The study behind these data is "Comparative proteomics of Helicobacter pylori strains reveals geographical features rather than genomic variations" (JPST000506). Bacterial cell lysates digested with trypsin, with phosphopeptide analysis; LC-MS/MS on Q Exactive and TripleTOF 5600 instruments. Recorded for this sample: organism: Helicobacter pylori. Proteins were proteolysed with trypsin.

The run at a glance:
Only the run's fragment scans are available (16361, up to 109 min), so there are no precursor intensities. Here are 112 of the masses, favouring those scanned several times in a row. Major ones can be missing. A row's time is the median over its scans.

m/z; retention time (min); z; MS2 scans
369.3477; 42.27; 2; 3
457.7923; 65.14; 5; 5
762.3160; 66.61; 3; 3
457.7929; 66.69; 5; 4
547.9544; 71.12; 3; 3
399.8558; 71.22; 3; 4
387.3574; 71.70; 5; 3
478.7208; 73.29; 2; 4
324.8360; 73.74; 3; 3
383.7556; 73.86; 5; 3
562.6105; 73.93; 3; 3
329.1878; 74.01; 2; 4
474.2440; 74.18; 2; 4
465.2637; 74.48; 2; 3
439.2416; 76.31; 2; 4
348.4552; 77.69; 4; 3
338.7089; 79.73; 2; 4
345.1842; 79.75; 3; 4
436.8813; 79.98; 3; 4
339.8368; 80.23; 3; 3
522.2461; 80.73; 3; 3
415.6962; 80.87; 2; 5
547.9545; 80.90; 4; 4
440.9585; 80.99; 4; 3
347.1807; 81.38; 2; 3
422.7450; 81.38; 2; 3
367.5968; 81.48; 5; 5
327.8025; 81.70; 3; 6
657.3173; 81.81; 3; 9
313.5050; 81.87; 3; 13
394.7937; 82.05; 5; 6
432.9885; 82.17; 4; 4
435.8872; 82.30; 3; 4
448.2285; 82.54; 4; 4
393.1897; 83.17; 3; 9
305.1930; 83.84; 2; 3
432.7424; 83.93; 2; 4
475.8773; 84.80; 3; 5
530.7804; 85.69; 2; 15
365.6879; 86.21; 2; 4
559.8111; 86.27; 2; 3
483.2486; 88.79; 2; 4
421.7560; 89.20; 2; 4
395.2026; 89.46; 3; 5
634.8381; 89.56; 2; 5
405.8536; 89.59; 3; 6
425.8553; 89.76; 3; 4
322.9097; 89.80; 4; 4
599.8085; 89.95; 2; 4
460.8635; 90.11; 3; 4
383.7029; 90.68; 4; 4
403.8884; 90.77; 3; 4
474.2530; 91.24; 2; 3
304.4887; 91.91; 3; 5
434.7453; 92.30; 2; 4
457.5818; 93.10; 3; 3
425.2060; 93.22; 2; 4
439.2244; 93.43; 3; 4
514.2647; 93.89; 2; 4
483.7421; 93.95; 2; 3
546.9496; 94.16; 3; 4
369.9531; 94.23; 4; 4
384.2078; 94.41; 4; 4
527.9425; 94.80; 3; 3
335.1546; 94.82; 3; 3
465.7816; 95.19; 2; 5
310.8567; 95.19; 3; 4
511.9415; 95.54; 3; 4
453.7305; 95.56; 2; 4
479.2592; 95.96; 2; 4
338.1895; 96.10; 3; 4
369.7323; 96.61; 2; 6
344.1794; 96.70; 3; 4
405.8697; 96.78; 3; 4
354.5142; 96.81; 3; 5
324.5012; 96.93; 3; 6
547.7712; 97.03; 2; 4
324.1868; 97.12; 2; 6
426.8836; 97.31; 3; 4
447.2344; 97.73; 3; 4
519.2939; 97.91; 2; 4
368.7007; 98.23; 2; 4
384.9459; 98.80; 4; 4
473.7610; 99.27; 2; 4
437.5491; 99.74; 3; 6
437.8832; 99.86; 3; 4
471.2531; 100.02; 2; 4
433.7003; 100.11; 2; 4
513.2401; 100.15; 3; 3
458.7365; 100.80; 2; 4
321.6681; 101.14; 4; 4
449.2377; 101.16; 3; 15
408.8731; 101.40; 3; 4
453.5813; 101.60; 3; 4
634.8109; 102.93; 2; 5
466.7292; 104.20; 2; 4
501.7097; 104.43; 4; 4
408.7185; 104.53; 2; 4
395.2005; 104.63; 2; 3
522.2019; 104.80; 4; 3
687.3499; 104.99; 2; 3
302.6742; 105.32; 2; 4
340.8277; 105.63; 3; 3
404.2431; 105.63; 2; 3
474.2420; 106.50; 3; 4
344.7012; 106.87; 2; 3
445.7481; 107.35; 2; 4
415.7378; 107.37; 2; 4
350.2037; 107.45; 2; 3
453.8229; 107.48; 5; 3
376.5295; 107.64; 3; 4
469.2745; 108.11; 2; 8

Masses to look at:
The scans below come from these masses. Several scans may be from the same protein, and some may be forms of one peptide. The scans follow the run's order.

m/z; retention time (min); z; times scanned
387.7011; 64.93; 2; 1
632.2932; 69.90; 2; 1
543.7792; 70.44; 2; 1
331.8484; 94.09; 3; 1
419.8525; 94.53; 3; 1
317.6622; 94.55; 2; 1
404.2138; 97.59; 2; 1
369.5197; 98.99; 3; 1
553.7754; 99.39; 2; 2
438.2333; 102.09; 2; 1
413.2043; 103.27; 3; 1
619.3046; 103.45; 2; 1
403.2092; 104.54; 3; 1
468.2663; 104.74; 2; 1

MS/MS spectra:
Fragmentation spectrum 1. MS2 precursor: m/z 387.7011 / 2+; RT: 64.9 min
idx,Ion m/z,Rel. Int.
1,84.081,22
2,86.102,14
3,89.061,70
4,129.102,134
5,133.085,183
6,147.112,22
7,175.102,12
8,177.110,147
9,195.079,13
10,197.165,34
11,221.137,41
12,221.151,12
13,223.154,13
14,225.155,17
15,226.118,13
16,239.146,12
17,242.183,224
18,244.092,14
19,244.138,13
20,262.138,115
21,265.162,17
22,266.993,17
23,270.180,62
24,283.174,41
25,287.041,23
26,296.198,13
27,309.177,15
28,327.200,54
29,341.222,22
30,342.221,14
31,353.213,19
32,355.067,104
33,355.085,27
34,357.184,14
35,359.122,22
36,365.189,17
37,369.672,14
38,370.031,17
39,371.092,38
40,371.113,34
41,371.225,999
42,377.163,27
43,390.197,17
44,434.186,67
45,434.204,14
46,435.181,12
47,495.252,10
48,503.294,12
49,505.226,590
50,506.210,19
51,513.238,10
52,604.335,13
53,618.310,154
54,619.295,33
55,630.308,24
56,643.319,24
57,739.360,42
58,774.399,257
Peptide matches: {"[+57.0215]-VIAGDDK": "strong"}
Protein: Large ribosomal subunit protein uL24 (rplX, P56049)
Assigned peaks:
147.112,y1
262.138,y2
377.163,y3
434.186,y4
505.226,y5
618.310,y6
270.180,b2
341.222,b3
495.252,b5-H2O
129.102,a1
242.183,a2
774.399,prec
244.092,AGD internal
84.081,imm(K-NH3)

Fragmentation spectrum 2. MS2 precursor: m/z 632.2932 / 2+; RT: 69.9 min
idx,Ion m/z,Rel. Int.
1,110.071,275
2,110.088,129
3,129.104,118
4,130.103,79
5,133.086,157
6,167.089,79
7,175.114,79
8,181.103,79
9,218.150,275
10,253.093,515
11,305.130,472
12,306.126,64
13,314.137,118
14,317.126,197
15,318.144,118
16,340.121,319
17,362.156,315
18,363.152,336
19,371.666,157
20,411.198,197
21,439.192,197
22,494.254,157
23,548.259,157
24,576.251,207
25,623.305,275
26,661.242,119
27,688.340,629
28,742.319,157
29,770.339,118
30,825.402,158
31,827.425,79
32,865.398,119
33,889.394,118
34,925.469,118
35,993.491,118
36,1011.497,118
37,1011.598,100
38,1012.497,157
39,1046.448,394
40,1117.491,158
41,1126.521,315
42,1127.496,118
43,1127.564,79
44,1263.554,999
Peptide matches: {"HDSVHGHFEAK": "very strong"}
Protein: Type I glyceraldehyde-3-phosphate dehydrogenase (BB451_04040, A0AB73QEW8)
Assigned peaks:
218.150,y2
494.254,y4
688.340,y6
825.402,y7
1011.497,y9
1126.521,y10
253.093,b2
340.121,b3
439.192,b4
576.251,b5
770.339,b7
1046.448,b9
1117.491,b10
993.491,y9-H2O
411.198,a4
548.259,a5
110.071,imm(H)

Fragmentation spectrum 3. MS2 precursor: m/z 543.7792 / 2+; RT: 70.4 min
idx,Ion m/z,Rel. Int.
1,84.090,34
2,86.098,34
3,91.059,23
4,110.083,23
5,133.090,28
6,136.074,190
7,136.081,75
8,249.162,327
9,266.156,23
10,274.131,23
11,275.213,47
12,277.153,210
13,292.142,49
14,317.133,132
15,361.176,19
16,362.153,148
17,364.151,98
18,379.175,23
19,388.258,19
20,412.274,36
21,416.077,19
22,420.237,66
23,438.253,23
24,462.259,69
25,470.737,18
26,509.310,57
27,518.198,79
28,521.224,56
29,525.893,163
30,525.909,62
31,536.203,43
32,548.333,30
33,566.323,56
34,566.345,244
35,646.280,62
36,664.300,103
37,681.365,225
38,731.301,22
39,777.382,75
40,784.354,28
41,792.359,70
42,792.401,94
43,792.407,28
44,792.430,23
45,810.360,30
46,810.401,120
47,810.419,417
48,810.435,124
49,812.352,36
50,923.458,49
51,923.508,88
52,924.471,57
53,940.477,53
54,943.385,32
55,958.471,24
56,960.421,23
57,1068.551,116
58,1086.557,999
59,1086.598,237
Peptide matches: {"YLEDGPHKK": "very strong"}
Protein: a variant or close relative of Lon protease (lon, P55995)
Assigned peaks:
275.213,y2
412.274,y3
509.310,y4
566.345,y5
681.365,y6
810.419,y7
923.508,y8
462.259,y8 2+
277.153,b2
521.224,b4
812.352,b7
940.477,b8
470.737,b8 2+
792.401,y7-H2O
249.162,a2
292.142,GPH internal
420.237,GPHK internal
86.098,imm(L/I)
136.074,imm(Y)

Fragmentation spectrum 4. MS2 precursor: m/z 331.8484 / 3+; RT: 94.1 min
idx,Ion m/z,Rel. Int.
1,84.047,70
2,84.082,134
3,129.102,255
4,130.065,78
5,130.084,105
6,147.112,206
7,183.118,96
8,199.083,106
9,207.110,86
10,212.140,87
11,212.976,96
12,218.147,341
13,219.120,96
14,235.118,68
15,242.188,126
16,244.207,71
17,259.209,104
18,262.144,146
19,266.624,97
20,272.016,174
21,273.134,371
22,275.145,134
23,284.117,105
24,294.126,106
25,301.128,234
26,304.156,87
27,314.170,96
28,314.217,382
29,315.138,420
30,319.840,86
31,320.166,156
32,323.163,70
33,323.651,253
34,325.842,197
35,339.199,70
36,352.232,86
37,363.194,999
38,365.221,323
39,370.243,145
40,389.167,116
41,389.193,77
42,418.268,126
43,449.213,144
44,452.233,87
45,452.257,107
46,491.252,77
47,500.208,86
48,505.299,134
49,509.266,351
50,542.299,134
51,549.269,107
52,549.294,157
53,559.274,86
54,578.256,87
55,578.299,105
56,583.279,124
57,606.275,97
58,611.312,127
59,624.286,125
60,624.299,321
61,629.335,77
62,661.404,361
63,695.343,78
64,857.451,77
Peptide matches: {"KIQN[+0.9840]GSFAK": "very strong"}
Protein: Ketol-acid reductoisomerase (NADP(+)) (ilvC, A0AAE7PIF1)
Assigned peaks:
147.112,y1
218.147,y2
365.221,y3
452.257,y4
509.266,y5
624.299,y6
242.188,b2
370.243,b3
542.299,b5
629.335,b6
129.102,y1-H2O
130.084,y1-NH3
491.252,y5-H2O
352.232,b3-H2O
611.312,b6-H2O
325.842,prec-H2O 3+
84.082,imm(K-NH3)

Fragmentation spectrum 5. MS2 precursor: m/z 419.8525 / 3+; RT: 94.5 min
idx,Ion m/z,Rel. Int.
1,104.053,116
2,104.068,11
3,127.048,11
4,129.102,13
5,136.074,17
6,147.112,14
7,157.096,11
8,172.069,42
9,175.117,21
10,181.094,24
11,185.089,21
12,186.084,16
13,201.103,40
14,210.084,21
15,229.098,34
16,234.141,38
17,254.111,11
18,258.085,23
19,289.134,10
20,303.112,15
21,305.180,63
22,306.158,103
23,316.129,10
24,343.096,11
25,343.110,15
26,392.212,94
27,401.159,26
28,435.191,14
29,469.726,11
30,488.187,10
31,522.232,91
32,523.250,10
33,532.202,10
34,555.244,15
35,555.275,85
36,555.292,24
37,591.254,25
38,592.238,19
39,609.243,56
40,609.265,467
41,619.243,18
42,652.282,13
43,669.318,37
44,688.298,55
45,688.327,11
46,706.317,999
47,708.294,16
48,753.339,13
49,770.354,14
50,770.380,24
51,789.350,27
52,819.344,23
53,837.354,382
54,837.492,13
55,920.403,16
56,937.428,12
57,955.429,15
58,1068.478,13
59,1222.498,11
Peptide matches: {"GNMGQTNYSASK": "very strong"}
Protein: 3-oxoacyl-[acyl-carrier-protein] reductase (B0X56_05405, A0ABD6QWJ9)
Assigned peaks:
147.112,y1
234.141,y2
305.180,y3
392.212,y4
555.275,y5
669.318,y6
770.380,y7
955.429,y9
172.069,b2
303.112,b3
488.187,b5
129.102,y1-H2O
652.282,y6-NH3
753.339,y7-NH3
937.428,y9-H2O
1068.478,y10-H2O
343.110,b4-NH3
104.053,imm(M)
136.074,imm(Y)

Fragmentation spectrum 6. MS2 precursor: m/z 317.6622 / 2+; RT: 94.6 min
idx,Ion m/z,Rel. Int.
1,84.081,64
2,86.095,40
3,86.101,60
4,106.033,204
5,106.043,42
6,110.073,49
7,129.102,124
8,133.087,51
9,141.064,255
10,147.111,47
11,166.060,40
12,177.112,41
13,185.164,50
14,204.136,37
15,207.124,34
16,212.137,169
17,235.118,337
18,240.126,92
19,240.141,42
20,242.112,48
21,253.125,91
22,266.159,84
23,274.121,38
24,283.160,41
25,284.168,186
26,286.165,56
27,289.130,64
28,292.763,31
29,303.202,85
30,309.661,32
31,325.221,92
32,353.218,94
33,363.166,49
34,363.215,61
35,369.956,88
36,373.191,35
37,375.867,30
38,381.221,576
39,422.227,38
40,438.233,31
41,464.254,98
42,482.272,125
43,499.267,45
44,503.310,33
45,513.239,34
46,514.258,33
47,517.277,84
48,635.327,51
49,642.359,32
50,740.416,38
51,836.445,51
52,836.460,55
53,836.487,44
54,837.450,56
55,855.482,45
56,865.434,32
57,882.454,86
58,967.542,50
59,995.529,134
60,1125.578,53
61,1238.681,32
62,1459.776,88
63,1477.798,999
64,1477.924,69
Peptide matches: none found

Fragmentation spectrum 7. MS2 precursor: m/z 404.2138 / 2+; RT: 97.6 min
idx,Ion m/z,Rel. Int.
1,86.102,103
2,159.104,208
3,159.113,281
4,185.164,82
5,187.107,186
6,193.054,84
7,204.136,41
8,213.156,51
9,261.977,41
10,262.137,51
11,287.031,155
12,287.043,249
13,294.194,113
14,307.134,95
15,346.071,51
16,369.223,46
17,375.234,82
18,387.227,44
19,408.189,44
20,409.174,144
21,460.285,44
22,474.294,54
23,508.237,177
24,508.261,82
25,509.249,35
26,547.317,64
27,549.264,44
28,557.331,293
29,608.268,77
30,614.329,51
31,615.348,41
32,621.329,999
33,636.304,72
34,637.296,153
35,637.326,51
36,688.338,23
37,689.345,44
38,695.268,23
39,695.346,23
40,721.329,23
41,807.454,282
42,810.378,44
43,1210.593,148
Peptide matches: {"SVLVM[+15.9949]DK": "strong"}
Protein: Glycine--tRNA ligase beta subunit (glyS, P56454)
Assigned peaks:
262.137,y2
409.174,y3
508.237,y4
621.329,y5
187.107,b2
159.113,a2

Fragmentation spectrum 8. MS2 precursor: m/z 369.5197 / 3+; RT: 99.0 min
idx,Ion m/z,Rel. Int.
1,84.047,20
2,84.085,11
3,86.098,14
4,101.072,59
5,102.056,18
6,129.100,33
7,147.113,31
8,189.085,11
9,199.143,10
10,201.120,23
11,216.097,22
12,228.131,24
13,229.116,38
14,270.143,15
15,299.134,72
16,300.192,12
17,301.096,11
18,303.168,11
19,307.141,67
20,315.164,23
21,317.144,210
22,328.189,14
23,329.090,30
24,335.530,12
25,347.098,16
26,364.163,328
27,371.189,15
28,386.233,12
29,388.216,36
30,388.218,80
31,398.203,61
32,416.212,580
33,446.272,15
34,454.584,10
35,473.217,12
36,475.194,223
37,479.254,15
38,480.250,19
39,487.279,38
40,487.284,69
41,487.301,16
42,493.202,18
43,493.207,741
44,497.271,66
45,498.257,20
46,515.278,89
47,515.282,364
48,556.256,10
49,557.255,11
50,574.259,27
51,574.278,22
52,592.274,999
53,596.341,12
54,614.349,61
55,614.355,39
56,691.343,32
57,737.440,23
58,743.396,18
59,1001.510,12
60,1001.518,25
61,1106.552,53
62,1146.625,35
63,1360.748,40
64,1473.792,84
Peptide matches: {"TSQVVVEGC[+57.0215]K": "very strong"}
Protein: Large ribosomal subunit protein uL24 (rplX, P56049)
Assigned peaks:
147.113,y1
307.141,y2
364.163,y3
493.207,y4
592.274,y5
691.343,y6
189.085,b2
317.144,b3
416.212,b4
515.282,b5
614.349,b6
743.396,b7
129.100,y1-H2O
475.194,y4-H2O
574.259,y5-H2O
299.134,b3-H2O
398.203,b4-H2O
497.271,b5-H2O
498.257,b5-NH3
596.341,b6-H2O
388.218,a4
487.284,a5
1106.552,prec
199.143,VV internal
216.097,SQ internal
228.131,QV internal
229.116,VE internal
315.164,SQV internal
329.090,EGC[+57.0215]-H2O internal
347.098,EGC[+57.0215] internal
101.072,imm(Q)

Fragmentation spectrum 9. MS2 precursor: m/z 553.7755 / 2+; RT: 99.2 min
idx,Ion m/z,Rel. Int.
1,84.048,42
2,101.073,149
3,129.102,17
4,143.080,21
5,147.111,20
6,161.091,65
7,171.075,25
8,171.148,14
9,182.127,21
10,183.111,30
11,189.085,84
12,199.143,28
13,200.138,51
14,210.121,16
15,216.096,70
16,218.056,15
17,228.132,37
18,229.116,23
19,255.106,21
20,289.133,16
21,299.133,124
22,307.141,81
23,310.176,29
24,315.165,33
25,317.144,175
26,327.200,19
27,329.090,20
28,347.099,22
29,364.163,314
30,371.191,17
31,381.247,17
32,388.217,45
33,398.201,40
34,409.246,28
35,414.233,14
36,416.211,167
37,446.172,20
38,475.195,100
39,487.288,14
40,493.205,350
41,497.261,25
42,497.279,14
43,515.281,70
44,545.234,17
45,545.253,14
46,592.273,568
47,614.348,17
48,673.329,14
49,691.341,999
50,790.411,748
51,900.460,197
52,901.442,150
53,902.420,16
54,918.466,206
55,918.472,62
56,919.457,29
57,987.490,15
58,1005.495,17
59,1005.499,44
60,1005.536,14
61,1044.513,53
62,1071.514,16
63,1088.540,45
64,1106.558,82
The same neutral mass as scan 8, at another charge and at about the same time. The peaks in common include that scan's b5, b6, y1, y2, y3, y4, y5 and y6.
Peptide matches: {"TSQVVVEGC[+57.0215]K": "very strong"}
Protein: Large ribosomal subunit protein uL24 (rplX, P56049)
Assigned peaks:
147.111,y1
307.141,y2
364.163,y3
493.205,y4
592.273,y5
691.341,y6
790.411,y7
918.472,y8
1005.499,y9
189.085,b2
317.144,b3
416.211,b4
515.281,b5
614.348,b6
129.102,y1-H2O
289.133,y2-H2O
475.195,y4-H2O
673.329,y6-H2O
900.460,y8-H2O
901.442,y8-NH3
987.490,y9-H2O
171.075,b2-H2O
299.133,b3-H2O
398.201,b4-H2O
161.091,a2
388.217,a4
487.288,a5
171.148,VV-CO internal
199.143,VV internal
200.138,QV-CO internal
216.096,SQ internal
228.132,QV internal
229.116,VE internal
315.165,SQV internal
327.200,QVV internal
329.090,EGC[+57.0215]-H2O internal
347.099,EGC[+57.0215] internal
414.233,SQVV internal
446.172,VEGC[+57.0215] internal

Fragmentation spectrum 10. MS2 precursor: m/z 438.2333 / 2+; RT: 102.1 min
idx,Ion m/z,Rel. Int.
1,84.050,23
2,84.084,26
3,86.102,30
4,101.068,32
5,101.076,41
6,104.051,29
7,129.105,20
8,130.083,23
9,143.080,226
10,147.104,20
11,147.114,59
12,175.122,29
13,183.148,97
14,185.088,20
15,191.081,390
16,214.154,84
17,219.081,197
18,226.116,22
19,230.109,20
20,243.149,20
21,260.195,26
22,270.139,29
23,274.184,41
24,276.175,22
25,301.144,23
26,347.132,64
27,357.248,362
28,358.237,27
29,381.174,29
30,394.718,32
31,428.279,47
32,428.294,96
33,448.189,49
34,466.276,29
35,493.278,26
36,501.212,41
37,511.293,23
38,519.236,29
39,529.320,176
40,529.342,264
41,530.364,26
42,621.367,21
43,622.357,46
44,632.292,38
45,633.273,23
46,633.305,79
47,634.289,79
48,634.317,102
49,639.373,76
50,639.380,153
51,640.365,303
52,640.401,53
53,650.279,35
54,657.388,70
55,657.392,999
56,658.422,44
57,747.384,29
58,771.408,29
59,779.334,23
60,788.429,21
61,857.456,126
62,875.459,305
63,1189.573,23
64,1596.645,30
Peptide matches: {"SMQTAPIK": "very strong"}
Protein: 3-methyl-2-oxobutanoate hydroxymethyltransferase (panB, O25698)
Assigned peaks:
147.114,y1
260.195,y2
357.248,y3
428.294,y4
529.342,y5
657.392,y6
788.429,y7
394.718,y7 2+
219.081,b2
347.132,b3
448.189,b4
639.380,y6-H2O
640.365,y6-NH3
771.408,y7-NH3
501.212,b5-H2O
875.459,prec
104.051,imm(M)

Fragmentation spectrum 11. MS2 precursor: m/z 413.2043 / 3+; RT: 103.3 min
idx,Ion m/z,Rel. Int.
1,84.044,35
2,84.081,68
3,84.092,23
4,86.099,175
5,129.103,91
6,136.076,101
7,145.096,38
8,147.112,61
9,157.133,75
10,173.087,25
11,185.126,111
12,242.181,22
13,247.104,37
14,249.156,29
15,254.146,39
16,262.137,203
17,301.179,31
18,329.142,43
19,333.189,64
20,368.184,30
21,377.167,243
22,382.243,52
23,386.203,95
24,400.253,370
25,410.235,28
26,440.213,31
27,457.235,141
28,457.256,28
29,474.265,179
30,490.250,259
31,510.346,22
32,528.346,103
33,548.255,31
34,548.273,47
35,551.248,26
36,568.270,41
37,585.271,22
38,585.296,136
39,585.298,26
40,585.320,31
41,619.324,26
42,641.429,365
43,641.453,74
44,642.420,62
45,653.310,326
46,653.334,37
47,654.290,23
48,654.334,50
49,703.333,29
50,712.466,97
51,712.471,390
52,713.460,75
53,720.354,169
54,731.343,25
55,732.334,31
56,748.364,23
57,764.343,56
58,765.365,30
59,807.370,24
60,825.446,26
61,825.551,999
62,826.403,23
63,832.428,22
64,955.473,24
Peptide matches: {"KQEAQYLDDK": "very strong"}
Protein: Flagellar L-ring protein (flgH, A0A0L6D7T0)
Assigned peaks:
147.112,y1
262.137,y2
377.167,y3
490.250,y4
653.310,y5
386.203,b3
457.235,b4
585.298,b5
748.364,b6
129.103,y1-H2O
764.343,y6-NH3
440.213,b4-NH3
568.270,b5-NH3
731.343,b6-NH3
84.044,imm(E-H2O)
84.081,imm(K-NH3)
86.099,imm(L/I)
136.076,imm(Y)
Looks chimeric with: IALKPGVK (2+), giving b2 185.126, y4 400.253, y5 528.346, y6 641.429, y7 712.471

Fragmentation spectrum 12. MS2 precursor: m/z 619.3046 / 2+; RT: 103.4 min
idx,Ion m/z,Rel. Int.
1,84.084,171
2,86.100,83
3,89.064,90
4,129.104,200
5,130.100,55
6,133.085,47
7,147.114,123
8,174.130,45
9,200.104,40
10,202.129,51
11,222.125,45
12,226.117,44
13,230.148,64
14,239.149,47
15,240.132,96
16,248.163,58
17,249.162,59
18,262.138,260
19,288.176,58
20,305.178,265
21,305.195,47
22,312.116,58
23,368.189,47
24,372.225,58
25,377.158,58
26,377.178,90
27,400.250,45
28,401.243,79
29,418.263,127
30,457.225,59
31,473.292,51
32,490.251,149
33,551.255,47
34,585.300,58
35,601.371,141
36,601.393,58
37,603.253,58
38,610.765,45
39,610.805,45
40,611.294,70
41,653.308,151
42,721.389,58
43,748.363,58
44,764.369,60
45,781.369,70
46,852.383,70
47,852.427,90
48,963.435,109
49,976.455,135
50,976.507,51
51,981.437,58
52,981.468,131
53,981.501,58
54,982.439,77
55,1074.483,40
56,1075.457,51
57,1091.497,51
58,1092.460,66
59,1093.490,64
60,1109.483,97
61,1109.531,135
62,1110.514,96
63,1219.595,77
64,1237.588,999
Same neutral mass as scan 11, at another charge and at about the same time. Recurring here: scan 11's b5, b6, y1, y2, y4 and y5.
Peptide matches: {"KQEAQYLDDK": "very strong"}
Protein: Flagellar L-ring protein (flgH, A0A0L6D7T0)
Assigned peaks:
147.114,y1
262.138,y2
490.251,y4
653.308,y5
781.369,y6
981.437,y8
1109.531,y9
585.300,b5
748.363,b6
976.455,b8
1091.497,b9
963.435,y8-H2O
239.149,b2-H2O
240.132,b2-NH3
368.189,b3-H2O
1074.483,b9-NH3
610.805,prec-NH3 2+

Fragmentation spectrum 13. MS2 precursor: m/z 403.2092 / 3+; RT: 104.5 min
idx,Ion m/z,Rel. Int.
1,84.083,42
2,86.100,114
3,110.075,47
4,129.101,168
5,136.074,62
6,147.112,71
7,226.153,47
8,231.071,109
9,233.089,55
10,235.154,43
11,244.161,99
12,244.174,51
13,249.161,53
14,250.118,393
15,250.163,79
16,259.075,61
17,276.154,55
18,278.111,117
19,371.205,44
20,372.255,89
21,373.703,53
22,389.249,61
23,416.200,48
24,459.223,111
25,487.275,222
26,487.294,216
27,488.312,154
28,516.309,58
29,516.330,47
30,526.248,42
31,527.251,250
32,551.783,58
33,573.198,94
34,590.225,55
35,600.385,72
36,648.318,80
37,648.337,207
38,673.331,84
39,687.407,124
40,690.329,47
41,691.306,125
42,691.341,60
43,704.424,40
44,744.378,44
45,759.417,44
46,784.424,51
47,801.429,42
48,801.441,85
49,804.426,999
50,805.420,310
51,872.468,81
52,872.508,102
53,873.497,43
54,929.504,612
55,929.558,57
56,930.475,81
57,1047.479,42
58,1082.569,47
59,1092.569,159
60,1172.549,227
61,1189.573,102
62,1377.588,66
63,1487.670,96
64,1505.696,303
Peptide matches: {"NYGANSIDKPK picked at isotope +1": "very strong"}
Protein: DUF4065 domain-containing protein (EGM89_04115, A0AB74KS72)
Assigned peaks:
147.112,y1
244.161,y2
372.255,y3
487.294,y4
687.407,y6
801.441,y7
872.468,y8
929.504,y9
1092.569,y10
278.111,b2
129.101,y1-H2O
226.153,y2-H2O
784.424,y7-NH3
590.225,b6-NH3
250.118,a2
136.074,imm(Y)

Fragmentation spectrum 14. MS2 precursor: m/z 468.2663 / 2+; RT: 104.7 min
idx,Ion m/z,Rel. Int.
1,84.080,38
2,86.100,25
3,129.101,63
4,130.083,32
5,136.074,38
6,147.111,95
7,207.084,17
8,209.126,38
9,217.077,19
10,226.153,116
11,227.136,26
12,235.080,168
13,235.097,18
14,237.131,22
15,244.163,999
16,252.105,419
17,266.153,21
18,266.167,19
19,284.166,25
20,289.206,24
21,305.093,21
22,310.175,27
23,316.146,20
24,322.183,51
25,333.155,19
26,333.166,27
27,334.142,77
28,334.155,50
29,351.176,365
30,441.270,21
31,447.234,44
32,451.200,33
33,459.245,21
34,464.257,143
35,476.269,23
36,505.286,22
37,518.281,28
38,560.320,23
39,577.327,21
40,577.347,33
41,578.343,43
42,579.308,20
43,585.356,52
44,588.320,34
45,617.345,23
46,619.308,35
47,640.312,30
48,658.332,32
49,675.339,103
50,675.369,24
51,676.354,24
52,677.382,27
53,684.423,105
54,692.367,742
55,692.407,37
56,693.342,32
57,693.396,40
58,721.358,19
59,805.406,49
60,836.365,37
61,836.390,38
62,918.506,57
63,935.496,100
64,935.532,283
Peptide matches: {"NHVILDPK": "very strong"}
Protein: Glycine--tRNA ligase beta subunit (glyS, P56454)
Assigned peaks:
147.111,y1
244.163,y2
585.356,y5
684.423,y6
252.105,b2
351.176,b3
464.257,b4
577.347,b5
692.367,b6
129.101,y1-H2O
130.083,y1-NH3
226.153,y2-H2O
227.136,y2-NH3
235.080,b2-NH3
333.166,b3-H2O
334.142,b3-NH3
447.234,b4-NH3
560.320,b5-NH3
675.339,b6-NH3
237.131,HV internal
441.270,VILD internal
84.080,imm(K-NH3)

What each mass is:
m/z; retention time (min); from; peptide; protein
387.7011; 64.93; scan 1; [+57.0215]-VIAGDDK; rplX
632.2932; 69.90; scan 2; HDSVHGHFEAK; Type I glyceraldehyde-3-phosphate dehydrogenase (A0AB73QEW8)
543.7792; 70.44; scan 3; YLEDGPHKK; a variant or close relative of lon
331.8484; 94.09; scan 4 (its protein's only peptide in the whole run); KIQN[+0.9840]GSFAK; ilvC (rests on one peptide)
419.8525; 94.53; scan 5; GNMGQTNYSASK; 3-oxoacyl-[acyl-carrier-protein] reductase (A0ABD6QWJ9)
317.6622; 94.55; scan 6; not assigned; -
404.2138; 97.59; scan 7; SVLVM[+15.9949]DK; glyS
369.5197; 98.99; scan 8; TSQVVVEGC[+57.0215]K; rplX
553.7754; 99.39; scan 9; TSQVVVEGC[+57.0215]K; rplX
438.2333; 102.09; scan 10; SMQTAPIK; panB
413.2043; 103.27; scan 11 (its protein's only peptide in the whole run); KQEAQYLDDK; flgH (rests on one peptide)
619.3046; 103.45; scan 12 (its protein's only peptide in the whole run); KQEAQYLDDK; flgH (rests on one peptide)
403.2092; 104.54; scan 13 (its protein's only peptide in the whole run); NYGANSIDKPK picked at isotope +1; DUF4065 domain-containing protein (A0AB74KS72) (rests on one peptide)
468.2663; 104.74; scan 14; NHVILDPK; glyS

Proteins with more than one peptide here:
- Scans 1, 8 and 9: 2 peptides of Large ribosomal subunit protein uL24 (rplX, P56049). These scans cover residues 13-19 and 32-41 of its 73 residues.
- Scans 7 and 14: 2 peptides of Glycine--tRNA ligase beta subunit (glyS, P56454). These scans cover residues 219-226 and 665-671 of its 701 residues.